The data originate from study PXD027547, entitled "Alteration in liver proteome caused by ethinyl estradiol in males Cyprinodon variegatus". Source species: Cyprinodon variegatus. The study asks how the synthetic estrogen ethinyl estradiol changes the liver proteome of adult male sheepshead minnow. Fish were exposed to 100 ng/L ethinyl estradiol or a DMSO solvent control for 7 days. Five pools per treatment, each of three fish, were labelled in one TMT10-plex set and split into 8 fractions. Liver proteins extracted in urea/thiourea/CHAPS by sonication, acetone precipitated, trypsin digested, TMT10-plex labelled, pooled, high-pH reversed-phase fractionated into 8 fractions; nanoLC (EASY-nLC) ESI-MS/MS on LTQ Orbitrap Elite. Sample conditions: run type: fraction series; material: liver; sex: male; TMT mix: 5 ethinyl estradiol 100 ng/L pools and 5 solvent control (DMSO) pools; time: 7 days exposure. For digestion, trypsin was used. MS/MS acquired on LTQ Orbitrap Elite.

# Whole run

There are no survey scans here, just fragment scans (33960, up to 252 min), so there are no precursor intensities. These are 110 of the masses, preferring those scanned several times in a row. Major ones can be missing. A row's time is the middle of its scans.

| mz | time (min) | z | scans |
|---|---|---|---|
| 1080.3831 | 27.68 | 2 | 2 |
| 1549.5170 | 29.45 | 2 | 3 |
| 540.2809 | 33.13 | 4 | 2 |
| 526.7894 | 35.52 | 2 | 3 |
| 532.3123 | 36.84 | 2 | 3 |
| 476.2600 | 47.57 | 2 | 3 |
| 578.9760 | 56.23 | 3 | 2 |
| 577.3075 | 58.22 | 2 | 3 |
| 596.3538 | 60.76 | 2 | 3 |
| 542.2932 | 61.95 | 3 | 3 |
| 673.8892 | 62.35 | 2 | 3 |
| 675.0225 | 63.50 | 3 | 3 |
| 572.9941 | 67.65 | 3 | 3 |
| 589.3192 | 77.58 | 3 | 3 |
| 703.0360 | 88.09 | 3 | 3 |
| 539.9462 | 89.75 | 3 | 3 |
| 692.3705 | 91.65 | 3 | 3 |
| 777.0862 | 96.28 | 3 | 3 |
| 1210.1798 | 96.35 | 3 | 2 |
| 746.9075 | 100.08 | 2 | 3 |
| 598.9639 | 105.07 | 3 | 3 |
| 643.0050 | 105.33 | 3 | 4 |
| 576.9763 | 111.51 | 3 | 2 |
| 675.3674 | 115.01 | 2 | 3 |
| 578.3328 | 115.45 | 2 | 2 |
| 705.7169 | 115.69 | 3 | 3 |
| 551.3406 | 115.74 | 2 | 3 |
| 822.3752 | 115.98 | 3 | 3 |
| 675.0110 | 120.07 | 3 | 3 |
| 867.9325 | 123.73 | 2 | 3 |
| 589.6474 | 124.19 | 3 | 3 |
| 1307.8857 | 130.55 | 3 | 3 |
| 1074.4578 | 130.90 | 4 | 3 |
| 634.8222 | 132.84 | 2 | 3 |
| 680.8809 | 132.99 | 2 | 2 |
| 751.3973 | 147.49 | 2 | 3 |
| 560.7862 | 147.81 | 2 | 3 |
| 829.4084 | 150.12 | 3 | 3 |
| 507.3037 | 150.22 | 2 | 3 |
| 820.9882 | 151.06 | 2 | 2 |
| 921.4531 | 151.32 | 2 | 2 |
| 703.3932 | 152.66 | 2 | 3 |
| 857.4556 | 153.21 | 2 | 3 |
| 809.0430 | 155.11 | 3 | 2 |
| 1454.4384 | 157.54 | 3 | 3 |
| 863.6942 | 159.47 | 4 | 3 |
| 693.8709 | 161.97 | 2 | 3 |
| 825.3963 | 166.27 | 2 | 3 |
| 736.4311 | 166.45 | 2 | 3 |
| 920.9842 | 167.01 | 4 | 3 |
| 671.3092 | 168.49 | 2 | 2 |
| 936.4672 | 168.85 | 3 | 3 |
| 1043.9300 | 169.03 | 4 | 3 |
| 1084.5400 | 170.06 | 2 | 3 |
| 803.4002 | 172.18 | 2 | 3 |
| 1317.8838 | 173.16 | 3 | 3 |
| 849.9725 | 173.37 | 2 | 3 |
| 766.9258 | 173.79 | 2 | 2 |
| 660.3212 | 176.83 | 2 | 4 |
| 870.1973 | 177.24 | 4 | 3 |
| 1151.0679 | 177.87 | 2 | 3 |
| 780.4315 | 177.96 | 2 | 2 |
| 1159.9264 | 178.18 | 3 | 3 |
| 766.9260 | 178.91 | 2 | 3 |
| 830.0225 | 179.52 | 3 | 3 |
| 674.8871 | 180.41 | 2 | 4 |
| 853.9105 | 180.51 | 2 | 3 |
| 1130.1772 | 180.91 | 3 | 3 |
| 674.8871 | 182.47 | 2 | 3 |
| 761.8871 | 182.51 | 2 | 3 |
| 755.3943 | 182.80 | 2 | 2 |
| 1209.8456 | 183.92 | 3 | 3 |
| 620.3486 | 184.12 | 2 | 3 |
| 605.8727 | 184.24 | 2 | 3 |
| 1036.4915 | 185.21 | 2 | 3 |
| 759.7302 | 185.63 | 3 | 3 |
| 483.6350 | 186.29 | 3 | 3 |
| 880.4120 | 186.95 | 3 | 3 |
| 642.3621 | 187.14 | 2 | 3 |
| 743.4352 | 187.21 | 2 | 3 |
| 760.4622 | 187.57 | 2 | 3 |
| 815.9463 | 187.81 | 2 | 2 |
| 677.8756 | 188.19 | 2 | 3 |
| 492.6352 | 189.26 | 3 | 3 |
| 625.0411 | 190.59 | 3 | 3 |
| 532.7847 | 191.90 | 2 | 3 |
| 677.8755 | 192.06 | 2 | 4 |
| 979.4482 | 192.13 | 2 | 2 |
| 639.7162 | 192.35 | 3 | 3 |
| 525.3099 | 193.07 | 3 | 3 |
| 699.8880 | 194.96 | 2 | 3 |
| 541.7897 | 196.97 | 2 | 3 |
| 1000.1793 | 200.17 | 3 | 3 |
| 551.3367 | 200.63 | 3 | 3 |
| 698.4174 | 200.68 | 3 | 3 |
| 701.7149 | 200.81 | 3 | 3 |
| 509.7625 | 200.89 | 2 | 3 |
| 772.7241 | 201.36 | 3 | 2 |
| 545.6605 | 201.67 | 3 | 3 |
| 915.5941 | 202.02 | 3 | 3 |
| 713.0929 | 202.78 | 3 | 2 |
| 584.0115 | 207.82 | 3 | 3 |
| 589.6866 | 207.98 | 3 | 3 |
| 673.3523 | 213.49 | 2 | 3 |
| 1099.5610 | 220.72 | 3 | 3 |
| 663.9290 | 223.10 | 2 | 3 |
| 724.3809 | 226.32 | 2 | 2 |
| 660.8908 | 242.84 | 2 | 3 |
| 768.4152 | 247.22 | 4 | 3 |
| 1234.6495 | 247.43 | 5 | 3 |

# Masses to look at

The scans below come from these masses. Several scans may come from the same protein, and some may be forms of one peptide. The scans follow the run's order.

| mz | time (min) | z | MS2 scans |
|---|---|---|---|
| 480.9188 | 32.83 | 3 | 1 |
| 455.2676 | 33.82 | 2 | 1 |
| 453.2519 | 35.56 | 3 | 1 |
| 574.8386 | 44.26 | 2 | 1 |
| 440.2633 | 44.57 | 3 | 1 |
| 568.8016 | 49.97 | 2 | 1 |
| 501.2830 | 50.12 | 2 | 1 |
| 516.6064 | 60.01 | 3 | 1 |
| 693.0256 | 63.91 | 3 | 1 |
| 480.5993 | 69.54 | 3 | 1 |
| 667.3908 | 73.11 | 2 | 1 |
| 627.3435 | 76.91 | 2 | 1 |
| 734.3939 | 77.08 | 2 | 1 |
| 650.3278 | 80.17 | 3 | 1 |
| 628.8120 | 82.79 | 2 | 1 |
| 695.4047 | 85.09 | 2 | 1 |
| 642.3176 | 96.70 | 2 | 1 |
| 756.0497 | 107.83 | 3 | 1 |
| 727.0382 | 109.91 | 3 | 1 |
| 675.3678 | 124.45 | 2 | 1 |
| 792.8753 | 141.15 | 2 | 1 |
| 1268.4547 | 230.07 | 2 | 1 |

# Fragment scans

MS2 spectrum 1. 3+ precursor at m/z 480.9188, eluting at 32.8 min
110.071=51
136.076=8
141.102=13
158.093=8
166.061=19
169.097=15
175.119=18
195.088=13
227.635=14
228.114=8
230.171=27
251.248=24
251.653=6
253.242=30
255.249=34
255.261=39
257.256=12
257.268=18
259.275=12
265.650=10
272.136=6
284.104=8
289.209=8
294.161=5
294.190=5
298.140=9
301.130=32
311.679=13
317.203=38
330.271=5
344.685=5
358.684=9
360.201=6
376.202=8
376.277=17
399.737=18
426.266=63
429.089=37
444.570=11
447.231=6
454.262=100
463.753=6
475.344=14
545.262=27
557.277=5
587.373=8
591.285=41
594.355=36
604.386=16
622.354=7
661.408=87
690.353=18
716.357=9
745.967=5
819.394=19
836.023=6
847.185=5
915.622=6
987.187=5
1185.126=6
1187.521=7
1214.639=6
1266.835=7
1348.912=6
Peak identities:
110.071	immonium H
158.093	y1-NH3
175.119	y1
227.635	b2²⁺
230.171	cleaved tag
272.136	y2-NH3
289.209	a1
298.140	internal PAE
311.679	b4²⁺
317.203	b1
360.201	y3
376.202	b5²⁺
426.266	a2
447.231	y4
454.262	b2
591.285	y6
594.355	a4
622.354	b4
690.353	y7
819.394	y8
Top candidate: (tmt)-SHPAEVGSSANR (confidence 0.99)

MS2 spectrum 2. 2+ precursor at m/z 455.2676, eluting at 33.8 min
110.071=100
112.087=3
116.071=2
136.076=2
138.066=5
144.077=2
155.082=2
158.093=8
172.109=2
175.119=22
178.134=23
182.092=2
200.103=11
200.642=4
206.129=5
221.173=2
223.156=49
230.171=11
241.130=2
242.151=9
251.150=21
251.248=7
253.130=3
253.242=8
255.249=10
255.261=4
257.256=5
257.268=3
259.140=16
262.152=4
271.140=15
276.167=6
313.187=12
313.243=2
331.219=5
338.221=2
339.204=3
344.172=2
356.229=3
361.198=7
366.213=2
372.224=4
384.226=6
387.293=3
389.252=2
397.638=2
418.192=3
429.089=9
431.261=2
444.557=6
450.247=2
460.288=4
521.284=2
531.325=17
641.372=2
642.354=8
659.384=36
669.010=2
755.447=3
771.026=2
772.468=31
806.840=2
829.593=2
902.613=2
Peak identities:
110.071	immonium H
112.087	immonium R-NH3
158.093	y1-NH3
172.109	internal QA-CO
175.119	y1
200.103	internal QA
223.156	a2
242.151	internal LQ
251.150	b2
259.140	y2-NH3
271.140	internal QAA
276.167	y2
313.187	internal LQA
361.198	b3-H2O
372.224	y3-NH3
384.226	internal LQAA
389.252	y3
450.247	b4
460.288	y4
521.284	b5
531.325	y5
641.372	y6-H2O
642.354	y6-NH3
659.384	y6
755.447	y7-NH3
772.468	y7
Top candidate: HLQAAITR (confidence 0.99)

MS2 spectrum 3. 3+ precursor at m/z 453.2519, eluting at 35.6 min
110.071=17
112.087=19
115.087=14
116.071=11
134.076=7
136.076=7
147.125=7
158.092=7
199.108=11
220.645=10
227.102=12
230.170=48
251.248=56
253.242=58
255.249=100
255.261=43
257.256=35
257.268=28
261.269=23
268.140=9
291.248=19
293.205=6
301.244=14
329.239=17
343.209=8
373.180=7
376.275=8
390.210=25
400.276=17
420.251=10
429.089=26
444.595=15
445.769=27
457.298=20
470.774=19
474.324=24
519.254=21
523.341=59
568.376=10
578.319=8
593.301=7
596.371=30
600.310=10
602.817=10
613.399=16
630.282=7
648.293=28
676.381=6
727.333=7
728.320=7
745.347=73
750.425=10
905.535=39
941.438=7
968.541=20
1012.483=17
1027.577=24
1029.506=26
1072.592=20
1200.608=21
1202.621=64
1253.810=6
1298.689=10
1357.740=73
Peak identities:
112.087	immonium R-NH3
158.092	y1-NH3
230.170	cleaved tag
301.244	a1
329.239	b1
373.180	y6²⁺
390.210	y3
400.276	b2
420.251	b6²⁺
457.298	b3
519.254	y4
596.371	b4-NH3
613.399	b4
630.282	y5-H2O
648.293	y5
727.333	y6-H2O
728.320	y6-NH3
745.347	y6
941.438	y8-NH3
968.541	b7
1012.483	y9-NH3
1029.506	y9
1357.740	prec
Top candidate: (tmt)-VAGRPEESQR (confidence 0.99)

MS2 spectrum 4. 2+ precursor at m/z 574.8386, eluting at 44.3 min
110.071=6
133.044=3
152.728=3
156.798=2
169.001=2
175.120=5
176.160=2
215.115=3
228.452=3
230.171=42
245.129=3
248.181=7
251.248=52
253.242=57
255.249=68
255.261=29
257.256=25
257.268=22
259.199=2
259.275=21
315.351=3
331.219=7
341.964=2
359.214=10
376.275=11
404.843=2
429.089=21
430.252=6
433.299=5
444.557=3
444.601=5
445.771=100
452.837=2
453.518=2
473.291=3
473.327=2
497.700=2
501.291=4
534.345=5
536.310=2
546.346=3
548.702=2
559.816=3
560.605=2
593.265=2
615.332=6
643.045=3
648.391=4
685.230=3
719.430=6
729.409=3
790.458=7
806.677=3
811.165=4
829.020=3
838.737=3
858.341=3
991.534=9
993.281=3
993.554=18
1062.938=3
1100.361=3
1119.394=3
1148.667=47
Peak identities:
230.171	cleaved tag
331.219	a1
359.214	b1
376.275	y1
430.252	b2
433.299	y2
473.291	a3
501.291	b3
534.345	y3
615.332	b4
648.391	y4
719.430	y5
790.458	y6
1148.667	prec
Top candidate: (tmt)-EAANTGK(tmt) (confidence 0.90)

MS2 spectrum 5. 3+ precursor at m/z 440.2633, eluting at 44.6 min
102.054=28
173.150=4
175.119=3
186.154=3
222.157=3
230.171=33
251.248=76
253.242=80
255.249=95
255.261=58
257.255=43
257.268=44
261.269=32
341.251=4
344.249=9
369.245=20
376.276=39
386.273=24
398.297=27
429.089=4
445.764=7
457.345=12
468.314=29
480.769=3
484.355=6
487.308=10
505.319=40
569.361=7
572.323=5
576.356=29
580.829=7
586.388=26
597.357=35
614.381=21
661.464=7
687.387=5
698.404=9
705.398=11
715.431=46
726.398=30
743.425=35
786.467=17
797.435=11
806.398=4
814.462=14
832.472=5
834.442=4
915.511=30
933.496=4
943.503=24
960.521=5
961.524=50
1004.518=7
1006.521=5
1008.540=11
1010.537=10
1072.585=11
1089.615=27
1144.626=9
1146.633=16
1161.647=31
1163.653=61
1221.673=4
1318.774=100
Peak identities:
102.054	immonium E
230.171	cleaved tag
376.276	y1
386.273	b1
457.345	a2
468.314	b2-NH3
487.308	y2-H2O
505.319	y2
576.356	y3
586.388	a3
597.357	b3-NH3
614.381	b3
687.387	y4-H2O
705.398	y4
715.431	a4
726.398	b4-NH3
743.425	b4
786.467	a5
797.435	b5-NH3
814.462	b5
834.442	y5
915.511	a6
943.503	b6
1318.774	prec
Top candidate: (tmt)-RVEEAEK(tmt) (confidence 0.99)

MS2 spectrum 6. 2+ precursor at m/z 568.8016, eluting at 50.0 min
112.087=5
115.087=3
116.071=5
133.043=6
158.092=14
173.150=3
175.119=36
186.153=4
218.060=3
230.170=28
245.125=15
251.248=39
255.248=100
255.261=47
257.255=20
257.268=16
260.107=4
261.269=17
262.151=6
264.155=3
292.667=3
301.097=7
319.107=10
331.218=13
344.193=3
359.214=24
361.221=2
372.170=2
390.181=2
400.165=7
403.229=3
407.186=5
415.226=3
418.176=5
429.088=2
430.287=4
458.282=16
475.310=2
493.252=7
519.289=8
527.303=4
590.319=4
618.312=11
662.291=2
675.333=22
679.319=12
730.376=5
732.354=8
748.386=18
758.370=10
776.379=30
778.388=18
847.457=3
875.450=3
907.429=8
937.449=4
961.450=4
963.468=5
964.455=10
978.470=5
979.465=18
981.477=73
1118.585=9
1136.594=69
Peak identities:
112.087	immonium R-NH3
133.043	immonium C(cam)
158.092	y1-NH3
175.119	y1
230.170	cleaved tag
245.125	y2-NH3
262.151	y2
301.097	internal C(cam)GT-H2O
319.107	internal C(cam)GT
331.218	a1
344.193	y3-NH3
359.214	b1
361.221	y3
418.176	internal VC(cam)GT
430.287	a2
458.282	b2
519.289	y5
590.319	a3
618.312	b3
662.291	y6-NH3
675.333	b4
679.319	y6
748.386	a5
758.370	b5-H2O
776.379	b5
778.388	y7
847.457	a6
875.450	b6
1136.594	prec
Top candidate: (tmt)-EVC(cam)GTVSR (confidence 0.99)

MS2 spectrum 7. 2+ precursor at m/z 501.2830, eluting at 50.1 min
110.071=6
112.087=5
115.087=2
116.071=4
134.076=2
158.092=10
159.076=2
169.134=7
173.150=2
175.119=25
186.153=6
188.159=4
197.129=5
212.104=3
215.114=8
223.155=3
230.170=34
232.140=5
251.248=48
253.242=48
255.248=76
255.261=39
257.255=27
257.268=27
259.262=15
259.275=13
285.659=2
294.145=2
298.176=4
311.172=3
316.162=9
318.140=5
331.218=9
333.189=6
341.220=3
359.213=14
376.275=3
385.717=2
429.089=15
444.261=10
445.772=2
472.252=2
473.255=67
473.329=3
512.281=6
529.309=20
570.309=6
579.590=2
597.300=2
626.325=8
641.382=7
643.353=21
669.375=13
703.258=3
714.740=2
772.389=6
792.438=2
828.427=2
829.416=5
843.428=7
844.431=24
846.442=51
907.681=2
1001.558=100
Peak identities:
112.087	immonium R-NH3
158.092	y1-NH3
175.119	y1
215.114	y2-NH3
230.170	cleaved tag
232.140	y2
298.176	internal PVT
311.172	internal NPV
316.162	y3-NH3
331.218	a1
333.189	y3
359.213	b1
473.255	b2
512.281	y5-NH3
529.309	y5
570.309	b3
626.325	y6-NH3
641.382	a4
643.353	y6
669.375	b4
1001.558	prec
Top candidate: (tmt)-ENPVTGR (confidence 0.90)

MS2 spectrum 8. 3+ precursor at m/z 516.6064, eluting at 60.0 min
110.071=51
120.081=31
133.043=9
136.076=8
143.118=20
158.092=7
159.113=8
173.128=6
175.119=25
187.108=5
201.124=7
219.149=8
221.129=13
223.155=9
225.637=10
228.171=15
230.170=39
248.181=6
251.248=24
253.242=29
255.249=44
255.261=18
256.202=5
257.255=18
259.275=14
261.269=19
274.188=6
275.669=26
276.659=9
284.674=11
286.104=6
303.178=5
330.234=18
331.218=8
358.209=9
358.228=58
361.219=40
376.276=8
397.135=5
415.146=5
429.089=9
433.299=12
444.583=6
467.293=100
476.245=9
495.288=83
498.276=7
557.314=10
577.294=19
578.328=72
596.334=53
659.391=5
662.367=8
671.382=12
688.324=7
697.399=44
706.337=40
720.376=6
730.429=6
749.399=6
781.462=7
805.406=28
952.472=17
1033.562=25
Peak identities:
110.071	immonium H
120.081	immonium F
158.092	y1-NH3
159.113	internal SV-CO
175.119	y1
187.108	internal SV
230.170	cleaved tag
274.188	y2
330.234	a1
358.228	b1
361.219	y3
467.293	a2
476.245	y4
495.288	b2
577.294	y5
578.328	b3-H2O
596.334	b3
688.324	y6-H2O
706.337	y6
805.406	y7
952.472	y8
Top candidate: (tmt)-QHTFVETDSVR (confidence 0.99)

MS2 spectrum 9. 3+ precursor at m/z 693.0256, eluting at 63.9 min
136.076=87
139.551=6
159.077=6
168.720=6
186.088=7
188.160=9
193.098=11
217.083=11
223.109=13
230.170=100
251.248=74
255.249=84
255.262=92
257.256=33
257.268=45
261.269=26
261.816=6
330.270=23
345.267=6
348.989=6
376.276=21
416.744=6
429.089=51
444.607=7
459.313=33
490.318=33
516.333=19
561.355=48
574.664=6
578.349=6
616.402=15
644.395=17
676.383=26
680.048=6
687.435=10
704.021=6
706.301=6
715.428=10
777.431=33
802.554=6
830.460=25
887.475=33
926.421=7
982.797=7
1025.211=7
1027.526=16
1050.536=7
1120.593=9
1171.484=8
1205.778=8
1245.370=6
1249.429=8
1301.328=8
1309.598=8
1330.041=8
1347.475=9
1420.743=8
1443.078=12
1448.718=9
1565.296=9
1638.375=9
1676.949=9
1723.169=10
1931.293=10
Peak identities:
136.076	immonium Y
230.170	cleaved tag
330.270	a1
376.276	y1
459.313	b2
490.318	y2
516.333	b3
561.355	y3
616.402	a4
644.395	b4
676.383	y4
687.435	a5
715.428	b5
777.431	y5
830.460	b6
887.475	b7
1027.526	y7
1050.536	b8
Top candidate: K(tmt)TGQADGYSYTDANK(tmt) (confidence 0.99)

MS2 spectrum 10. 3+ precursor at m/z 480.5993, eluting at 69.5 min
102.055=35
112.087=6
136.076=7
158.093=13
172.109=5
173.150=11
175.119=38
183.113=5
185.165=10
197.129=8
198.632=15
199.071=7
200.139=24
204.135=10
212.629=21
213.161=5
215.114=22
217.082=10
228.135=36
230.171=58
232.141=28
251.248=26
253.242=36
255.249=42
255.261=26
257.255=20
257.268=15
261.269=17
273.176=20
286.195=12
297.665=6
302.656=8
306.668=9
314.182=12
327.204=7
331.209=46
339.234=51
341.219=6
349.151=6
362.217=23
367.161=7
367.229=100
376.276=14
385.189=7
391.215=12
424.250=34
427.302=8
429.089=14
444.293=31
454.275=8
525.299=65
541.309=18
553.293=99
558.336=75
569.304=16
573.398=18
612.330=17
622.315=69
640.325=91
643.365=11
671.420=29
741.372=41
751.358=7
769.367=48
Peak identities:
102.055	immonium E
112.087	immonium R-NH3
158.093	y1-NH3
175.119	y1
185.165	internal LV-CO
199.071	internal ES-H2O
200.139	internal LN-CO
212.629	b2²⁺
213.161	internal LV
215.114	y2-NH3
217.082	internal ES
228.135	internal LN
230.171	cleaved tag
232.141	y2
314.182	y3-NH3
327.204	internal NLV
331.209	y3
339.234	a1
341.219	internal LNL
367.229	b1
385.189	b5²⁺
424.250	b2
444.293	y4
525.299	a3
541.309	y5-NH3
553.293	b3
558.336	y5
612.330	a4
622.315	b4-H2O
640.325	b4
671.420	y6
741.372	a5
751.358	b5-H2O
769.367	b5
Top candidate: (tmt)-HGESELNLVGR (confidence 0.99)

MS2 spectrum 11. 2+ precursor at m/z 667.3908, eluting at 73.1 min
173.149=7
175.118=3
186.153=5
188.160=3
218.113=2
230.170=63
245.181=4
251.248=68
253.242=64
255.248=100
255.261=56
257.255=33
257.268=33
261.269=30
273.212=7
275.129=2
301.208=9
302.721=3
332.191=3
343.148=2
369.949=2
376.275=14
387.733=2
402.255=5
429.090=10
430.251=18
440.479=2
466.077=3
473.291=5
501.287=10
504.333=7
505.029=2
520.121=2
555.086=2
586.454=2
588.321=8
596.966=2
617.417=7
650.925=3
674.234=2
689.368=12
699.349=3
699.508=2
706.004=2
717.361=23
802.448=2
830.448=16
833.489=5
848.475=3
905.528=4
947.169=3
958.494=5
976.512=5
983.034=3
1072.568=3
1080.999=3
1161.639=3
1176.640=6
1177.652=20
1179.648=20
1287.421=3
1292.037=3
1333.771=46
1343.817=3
Peak identities:
230.170	cleaved tag
273.212	a1
301.208	b1
376.275	y1
402.255	a2
430.251	b2
473.291	a3
501.287	b3
504.333	y2
588.321	b4
617.417	y3
689.368	a5
699.349	b5-H2O
717.361	b5
802.448	a6
830.448	b6
833.489	y5
958.494	b7
1333.771	prec
Top candidate: (tmt)-AEASELQK(tmt) (confidence 0.99)

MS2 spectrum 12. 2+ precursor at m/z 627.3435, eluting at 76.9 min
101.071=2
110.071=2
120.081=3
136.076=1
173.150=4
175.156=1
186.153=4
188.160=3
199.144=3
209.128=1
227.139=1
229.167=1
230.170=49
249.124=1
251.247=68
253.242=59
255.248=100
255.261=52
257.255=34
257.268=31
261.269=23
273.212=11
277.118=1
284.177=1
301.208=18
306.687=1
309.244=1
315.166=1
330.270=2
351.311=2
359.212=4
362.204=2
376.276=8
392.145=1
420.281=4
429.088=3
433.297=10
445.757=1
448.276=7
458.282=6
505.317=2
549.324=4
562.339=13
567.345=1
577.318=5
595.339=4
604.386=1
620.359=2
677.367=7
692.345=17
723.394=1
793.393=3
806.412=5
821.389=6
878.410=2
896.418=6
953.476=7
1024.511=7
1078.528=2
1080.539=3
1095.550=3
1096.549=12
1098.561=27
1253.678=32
Peak identities:
120.081	immonium F
230.170	cleaved tag
273.212	a1
301.208	b1
376.276	y1
420.281	a2
433.297	y2
448.276	b2
549.324	a3
562.339	y3
577.318	b3
677.367	y4
692.345	b4
793.393	a5
806.412	y5
821.389	b5
878.410	b6
953.476	y6
1253.678	prec
Top candidate: (tmt)-AFEDEGK(tmt) (confidence 0.99)

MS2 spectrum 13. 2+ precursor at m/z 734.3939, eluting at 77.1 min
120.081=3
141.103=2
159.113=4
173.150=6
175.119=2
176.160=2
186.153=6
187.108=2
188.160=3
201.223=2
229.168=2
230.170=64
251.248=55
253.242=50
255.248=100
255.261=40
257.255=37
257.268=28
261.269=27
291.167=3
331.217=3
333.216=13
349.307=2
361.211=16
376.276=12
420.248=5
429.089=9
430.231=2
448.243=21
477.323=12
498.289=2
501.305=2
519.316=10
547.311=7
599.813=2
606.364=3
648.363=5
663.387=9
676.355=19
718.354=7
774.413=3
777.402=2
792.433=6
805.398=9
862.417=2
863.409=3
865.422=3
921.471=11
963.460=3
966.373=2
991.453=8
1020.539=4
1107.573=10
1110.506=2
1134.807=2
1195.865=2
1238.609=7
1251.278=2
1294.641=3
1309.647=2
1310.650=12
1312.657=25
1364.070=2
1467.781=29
Peak identities:
230.170	cleaved tag
333.216	a1
361.211	b1
376.276	y1
420.248	a2
430.231	b2-H2O
448.243	b2
477.323	y2
519.316	a3
547.311	b3
606.364	y3
663.387	y4
676.355	b4
774.413	y5-H2O
777.402	a5
792.433	y5
805.398	b5
862.417	b6
921.471	y6
963.460	a7
991.453	b7
1020.539	y7
1107.573	y8
1467.781	prec
Top candidate: (tmt)-MSVEEGETK(tmt) (confidence 0.99)

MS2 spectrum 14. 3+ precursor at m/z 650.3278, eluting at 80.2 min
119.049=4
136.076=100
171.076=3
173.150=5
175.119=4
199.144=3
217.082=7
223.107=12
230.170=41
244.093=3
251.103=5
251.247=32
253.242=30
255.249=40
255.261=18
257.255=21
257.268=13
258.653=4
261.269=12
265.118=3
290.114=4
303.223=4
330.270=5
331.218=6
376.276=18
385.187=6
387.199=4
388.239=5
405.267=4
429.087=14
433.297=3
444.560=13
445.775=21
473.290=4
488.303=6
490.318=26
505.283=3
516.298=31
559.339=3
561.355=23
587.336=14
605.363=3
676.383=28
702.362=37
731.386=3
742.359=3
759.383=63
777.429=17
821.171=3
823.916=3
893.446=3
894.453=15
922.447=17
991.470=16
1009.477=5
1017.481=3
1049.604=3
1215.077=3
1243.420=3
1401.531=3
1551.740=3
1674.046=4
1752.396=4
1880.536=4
Compared with scan 9, the neutral mass is about 128.09 Da lighter. Recurring here: scan 9's y1, y2, y3, y4 and y5. Moved by the same mass: that scan's b2 to 331.218 (b1 here), b3 to 388.239 (b2 here), b4 to 516.298 (b3 here), b5 to 587.336 (b4 here), b6 to 702.362 (b5 here).
Peak identities:
136.076	immonium Y
217.082	internal TD
223.107	internal YS-CO
230.170	cleaved tag
244.093	internal ADG
251.103	internal YS
265.118	internal YT
303.223	a1
331.218	b1
376.276	y1
388.239	b2
473.290	y2-NH3
488.303	a3
490.318	y2
516.298	b3
559.339	a4
561.355	y3
587.336	b4
676.383	y4
702.362	b5
731.386	a6
742.359	b6-NH3
759.383	b6
777.429	y5
894.453	a7
922.447	b7
991.470	b8-H2O
1009.477	b8
Top candidate: (tmt)-TGQADGYSYTDANK(tmt) (confidence 0.99)

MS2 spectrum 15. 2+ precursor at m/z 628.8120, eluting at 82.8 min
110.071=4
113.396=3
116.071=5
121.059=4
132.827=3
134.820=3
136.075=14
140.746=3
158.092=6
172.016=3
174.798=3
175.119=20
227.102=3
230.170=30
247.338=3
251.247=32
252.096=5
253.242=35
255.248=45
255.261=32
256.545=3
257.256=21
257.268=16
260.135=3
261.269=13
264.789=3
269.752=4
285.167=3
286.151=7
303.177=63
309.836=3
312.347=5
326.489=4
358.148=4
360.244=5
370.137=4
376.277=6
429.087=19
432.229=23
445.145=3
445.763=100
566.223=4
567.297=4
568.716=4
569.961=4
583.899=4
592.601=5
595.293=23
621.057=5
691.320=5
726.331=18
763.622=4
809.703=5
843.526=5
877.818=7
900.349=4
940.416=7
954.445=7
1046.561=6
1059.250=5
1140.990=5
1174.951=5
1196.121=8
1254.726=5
Peak identities:
136.075	immonium Y
158.092	y1-NH3
175.119	y1
230.170	cleaved tag
285.167	y2-H2O
286.151	y2-NH3
303.177	y2
432.229	b2
567.297	a3
595.293	b3
726.331	b4
940.416	y7
954.445	b6
Top candidate: (tmt)-SDYMLDQR (confidence 0.80)

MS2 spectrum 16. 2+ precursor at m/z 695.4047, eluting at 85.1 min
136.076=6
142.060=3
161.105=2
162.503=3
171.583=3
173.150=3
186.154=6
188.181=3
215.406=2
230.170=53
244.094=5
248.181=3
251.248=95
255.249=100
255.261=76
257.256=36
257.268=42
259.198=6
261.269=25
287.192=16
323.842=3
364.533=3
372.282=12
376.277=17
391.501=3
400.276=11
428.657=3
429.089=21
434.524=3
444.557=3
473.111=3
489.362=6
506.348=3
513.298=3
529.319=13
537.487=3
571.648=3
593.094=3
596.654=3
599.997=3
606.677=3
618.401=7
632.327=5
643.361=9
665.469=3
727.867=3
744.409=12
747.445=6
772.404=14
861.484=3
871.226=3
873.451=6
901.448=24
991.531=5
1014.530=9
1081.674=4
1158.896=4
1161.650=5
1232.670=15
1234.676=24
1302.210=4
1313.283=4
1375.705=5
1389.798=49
Peak identities:
230.170	cleaved tag
259.198	a1
287.192	b1
372.282	a2
376.277	y1
400.276	b2
489.362	y2
529.319	b3
618.401	y3
643.361	b4
744.409	a5
747.445	y4
772.404	b5
861.484	y5
873.451	a6
901.448	b6
1014.530	b7
1389.798	prec
Top candidate: (tmt)-GIENEELK(tmt) (confidence 0.99)

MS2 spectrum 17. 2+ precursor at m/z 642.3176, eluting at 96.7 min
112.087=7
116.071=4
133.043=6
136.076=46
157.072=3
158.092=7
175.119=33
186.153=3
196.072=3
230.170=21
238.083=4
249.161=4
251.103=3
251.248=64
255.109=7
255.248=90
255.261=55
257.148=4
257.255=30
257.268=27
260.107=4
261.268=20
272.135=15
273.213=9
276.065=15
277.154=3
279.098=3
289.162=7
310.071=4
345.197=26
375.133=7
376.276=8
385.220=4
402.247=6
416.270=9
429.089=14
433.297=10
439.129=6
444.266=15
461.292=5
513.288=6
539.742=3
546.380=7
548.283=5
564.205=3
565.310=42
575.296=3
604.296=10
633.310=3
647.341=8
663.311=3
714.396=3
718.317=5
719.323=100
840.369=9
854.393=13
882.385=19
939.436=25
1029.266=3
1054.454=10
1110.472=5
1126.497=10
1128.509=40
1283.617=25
Peak identities:
112.087	immonium R-NH3
133.043	immonium C(cam)
136.076	immonium Y
158.092	y1-NH3
175.119	y1
230.170	cleaved tag
272.135	y2-NH3
289.162	y2
345.197	b1
375.133	internal VC(cam)D
385.220	y3-NH3
402.247	y3
416.270	a2
439.129	internal C(cam)DY
444.266	b2
548.283	y4-NH3
565.310	y4
604.296	b3
633.310	prec-H2O²⁺
663.311	y5-NH3
719.323	b4
840.369	y6
854.393	a5
882.385	b5
939.436	y7
1283.617	prec
Top candidate: (tmt)-DVC(cam)DYLNR (confidence 0.99)

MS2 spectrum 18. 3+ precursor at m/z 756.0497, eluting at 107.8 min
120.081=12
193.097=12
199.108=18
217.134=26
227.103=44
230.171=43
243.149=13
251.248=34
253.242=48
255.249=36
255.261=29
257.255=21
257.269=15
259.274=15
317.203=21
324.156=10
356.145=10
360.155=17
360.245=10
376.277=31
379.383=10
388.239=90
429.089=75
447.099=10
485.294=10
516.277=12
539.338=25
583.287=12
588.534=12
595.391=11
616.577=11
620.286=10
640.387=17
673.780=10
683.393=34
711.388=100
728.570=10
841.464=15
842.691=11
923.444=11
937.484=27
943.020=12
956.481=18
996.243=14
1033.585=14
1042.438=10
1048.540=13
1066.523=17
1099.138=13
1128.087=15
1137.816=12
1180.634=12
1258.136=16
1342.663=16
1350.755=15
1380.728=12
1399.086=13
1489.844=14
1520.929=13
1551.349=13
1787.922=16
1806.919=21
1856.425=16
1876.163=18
Peak identities:
120.081	immonium F
230.171	cleaved tag
317.203	b1
324.156	internal PPE
356.145	internal EPE
360.155	internal PFD
360.245	a2
376.277	y1
388.239	b2
485.294	b3
539.338	y2
640.387	y3
683.393	a5
711.388	b5
841.464	y5
937.484	b7
956.481	y6
1066.523	b8
Top candidate: (tmt)-SAPPEPEEPFDNSTYK(tmt) (confidence 0.99)

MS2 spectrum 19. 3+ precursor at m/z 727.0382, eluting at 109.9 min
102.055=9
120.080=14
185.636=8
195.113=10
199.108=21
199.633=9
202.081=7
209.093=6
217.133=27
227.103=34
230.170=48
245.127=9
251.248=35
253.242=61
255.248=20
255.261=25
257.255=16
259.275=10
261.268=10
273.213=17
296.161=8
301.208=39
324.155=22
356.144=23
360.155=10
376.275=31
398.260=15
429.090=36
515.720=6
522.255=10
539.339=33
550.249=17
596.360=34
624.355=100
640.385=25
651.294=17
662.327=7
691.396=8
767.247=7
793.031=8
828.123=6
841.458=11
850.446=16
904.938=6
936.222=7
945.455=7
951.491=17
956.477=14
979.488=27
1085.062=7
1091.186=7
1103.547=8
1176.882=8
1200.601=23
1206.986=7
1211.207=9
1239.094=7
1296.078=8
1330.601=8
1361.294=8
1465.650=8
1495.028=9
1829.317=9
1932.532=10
Compared with scan 18, the neutral mass is about 87.03 Da lighter. The peaks in common include that scan's y1, y2, y3, y5 and y6. Shifted by that mass: scan 18's b2 to 301.208 (b1 here), b3 to 398.260 (b2 here), b5 to 624.355 (b4 here), b7 to 850.446 (b6 here), b8 to 979.488 (b7 here).
Peak identities:
102.055	immonium E
120.080	immonium F
230.170	cleaved tag
273.213	a1
301.208	b1
324.155	internal PPE
356.144	internal EPE
360.155	internal PFD
376.275	y1
398.260	b2
539.339	y2
550.249	internal PPEPE
596.360	a4
624.355	b4
640.385	y3
841.458	y5
850.446	b6
951.491	a7
956.477	y6
979.488	b7
1103.547	y7
1200.601	y8
Top candidate: (tmt)-APPEPEEPFDNSTYK(tmt) (confidence 0.99)

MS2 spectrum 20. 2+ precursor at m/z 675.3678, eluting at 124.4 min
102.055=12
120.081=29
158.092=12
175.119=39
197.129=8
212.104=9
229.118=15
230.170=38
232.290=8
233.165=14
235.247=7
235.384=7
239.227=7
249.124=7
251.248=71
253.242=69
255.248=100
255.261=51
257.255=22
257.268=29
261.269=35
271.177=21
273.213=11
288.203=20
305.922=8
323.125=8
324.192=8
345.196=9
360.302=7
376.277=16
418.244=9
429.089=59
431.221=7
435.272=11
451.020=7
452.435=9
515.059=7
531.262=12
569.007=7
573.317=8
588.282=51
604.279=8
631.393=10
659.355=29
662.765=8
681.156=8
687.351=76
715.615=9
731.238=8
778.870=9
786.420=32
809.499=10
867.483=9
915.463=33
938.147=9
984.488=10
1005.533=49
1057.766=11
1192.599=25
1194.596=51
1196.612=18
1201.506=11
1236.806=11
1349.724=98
Peak identities:
102.055	immonium E
120.081	immonium F
158.092	y1-NH3
175.119	y1
230.170	cleaved tag
271.177	y2-NH3
288.203	y2
345.196	b1
418.244	y3-NH3
435.272	y3
531.262	b3
588.282	b4
659.355	a5
687.351	b5
786.420	b6
915.463	b7
1005.533	y9
1349.724	prec
Top candidate: (tmt)-DGEGVVEFLR (confidence 0.99)

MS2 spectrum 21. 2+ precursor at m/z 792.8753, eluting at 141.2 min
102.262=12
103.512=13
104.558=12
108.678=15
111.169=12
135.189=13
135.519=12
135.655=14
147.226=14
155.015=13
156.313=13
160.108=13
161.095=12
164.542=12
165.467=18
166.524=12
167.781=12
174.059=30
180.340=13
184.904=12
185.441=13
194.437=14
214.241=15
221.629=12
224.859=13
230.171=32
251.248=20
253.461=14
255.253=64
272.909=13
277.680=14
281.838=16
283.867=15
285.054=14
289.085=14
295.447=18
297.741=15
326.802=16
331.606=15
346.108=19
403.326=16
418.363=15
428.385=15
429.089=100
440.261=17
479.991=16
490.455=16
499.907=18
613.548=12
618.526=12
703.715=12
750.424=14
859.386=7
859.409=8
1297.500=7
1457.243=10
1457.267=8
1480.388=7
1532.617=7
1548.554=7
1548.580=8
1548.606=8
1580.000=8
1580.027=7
Peak identities:
174.059	b1
230.171	cleaved tag
289.085	b2
346.108	b3
750.424	y5
Top candidate: (ac)-MDGFDNLSASEK(tmt) (confidence 0.90)

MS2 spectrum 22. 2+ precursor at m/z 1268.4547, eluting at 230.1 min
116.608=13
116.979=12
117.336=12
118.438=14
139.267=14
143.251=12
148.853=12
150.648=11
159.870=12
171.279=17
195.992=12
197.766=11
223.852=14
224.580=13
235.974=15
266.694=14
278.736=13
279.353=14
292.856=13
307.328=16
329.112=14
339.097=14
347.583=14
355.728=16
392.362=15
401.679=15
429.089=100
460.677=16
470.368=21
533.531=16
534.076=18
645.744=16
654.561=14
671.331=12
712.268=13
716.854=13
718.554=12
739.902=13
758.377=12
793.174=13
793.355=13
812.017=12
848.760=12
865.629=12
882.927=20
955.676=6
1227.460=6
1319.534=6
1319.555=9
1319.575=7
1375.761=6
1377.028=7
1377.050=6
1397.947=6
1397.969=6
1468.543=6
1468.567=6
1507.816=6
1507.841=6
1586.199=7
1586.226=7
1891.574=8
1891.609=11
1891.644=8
Peak identities: none
Top candidate: not identified

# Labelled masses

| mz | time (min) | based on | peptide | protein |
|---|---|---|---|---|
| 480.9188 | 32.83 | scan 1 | (tmt)-SHPAEVGSSANR | NADH:ubiquinone oxidoreductase subunit V3 (A0A3Q2CRY7) |
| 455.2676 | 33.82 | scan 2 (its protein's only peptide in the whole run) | HLQAAITR | Delta(24)-sterol reductase (A0A3Q2E8B8) (rests on one peptide) |
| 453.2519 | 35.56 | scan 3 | (tmt)-VAGRPEESQR | Glutathione synthetase (A0A3Q2ECY2) |
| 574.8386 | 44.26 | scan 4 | (tmt)-EAANTGK(tmt) | NADH:ubiquinone oxidoreductase subunit V3 (A0A3Q2CRY7) |
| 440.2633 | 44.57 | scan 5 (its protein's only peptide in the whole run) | (tmt)-RVEEAEK(tmt) | ATP synthase F(0) complex subunit e, mitochondrial (A0A3Q2D0U3) (rests on one peptide) |
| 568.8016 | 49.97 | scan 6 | (tmt)-EVC(cam)GTVSR | hexokinase (A0A3Q2CRP7) |
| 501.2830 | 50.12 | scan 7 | (tmt)-ENPVTGR | Proliferation-associated 2G4, b (A0A3Q2CZB4) |
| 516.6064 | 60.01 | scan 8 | (tmt)-QHTFVETDSVR | Coatomer subunit delta (A0A3Q2CR23) |
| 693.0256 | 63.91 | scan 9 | K(tmt)TGQADGYSYTDANK(tmt) | Cytochrome c (A0A3Q2D5B7) |
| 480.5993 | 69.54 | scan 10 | (tmt)-HGESELNLVGR | 6-phosphofructo-2-kinase/fructose-2,6-bisphosphatase-like (A0A3Q2DUV8) |
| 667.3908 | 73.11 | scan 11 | (tmt)-AEASELQK(tmt) | Mitochondrial import inner membrane translocase subunit (A0A3Q2DRZ1) |
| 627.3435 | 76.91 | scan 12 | (tmt)-AFEDEGK(tmt) | Proliferation-associated 2G4, b (A0A3Q2CZB4) |
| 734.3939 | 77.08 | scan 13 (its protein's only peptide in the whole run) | (tmt)-MSVEEGETK(tmt) | rRNA 2'-O-methyltransferase fibrillarin (A0A3Q2D3R7) (rests on one peptide) |
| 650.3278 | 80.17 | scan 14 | (tmt)-TGQADGYSYTDANK(tmt) | Cytochrome c (A0A3Q2D5B7) |
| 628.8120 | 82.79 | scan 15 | (tmt)-SDYMLDQR (uncertain) | Glutathione synthetase (A0A3Q2ECY2), if the peptide is right |
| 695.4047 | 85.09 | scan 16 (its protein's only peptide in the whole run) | (tmt)-GIENEELK(tmt) | Diaphanous related formin 1 (A0A3Q2CXX4) (rests on one peptide) |
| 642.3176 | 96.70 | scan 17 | (tmt)-DVC(cam)DYLNR | 6-phosphofructo-2-kinase/fructose-2,6-bisphosphatase-like (A0A3Q2DUV8) |
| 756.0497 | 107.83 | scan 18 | (tmt)-SAPPEPEEPFDNSTYK(tmt) | NADH:ubiquinone oxidoreductase subunit V3 (A0A3Q2CRY7) |
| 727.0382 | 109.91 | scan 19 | (tmt)-APPEPEEPFDNSTYK(tmt) | NADH:ubiquinone oxidoreductase subunit V3 (A0A3Q2CRY7) |
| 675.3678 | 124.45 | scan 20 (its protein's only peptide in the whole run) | (tmt)-DGEGVVEFLR | Serine/arginine-rich splicing factor 9 (A0A3Q2EHH1) (rests on one peptide) |
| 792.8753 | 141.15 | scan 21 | (ac)-MDGFDNLSASEK(tmt) | Mitochondrial import inner membrane translocase subunit (A0A3Q2DRZ1) |
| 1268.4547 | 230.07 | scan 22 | unknown | - |

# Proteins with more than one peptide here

- Scans 1, 4, 18 and 19: 4 peptides of NADH:ubiquinone oxidoreductase subunit V3 (A0A3Q2CRY7). These scans cover residues 33-39, 328-339 and 371-386 of its 422 residues.
- Scans 7 and 12: 2 peptides of Proliferation-associated 2G4, b (A0A3Q2CZB4). These scans cover residues 132-138 and 282-288 of its 392 residues.
- Scans 9 and 14: 2 peptides of Cytochrome c (A0A3Q2D5B7). These scans cover residues 40-54 of its 104 residues.
- Scans 10 and 17: 2 peptides of 6-phosphofructo-2-kinase/fructose-2,6-bisphosphatase-like (A0A3Q2DUV8). These scans cover residues 114-121 and 258-268 of its 470 residues.
- Scans 11 and 21: 2 peptides of Mitochondrial import inner membrane translocase subunit (A0A3Q2DRZ1). These scans cover residues 1-20 of its 89 residues.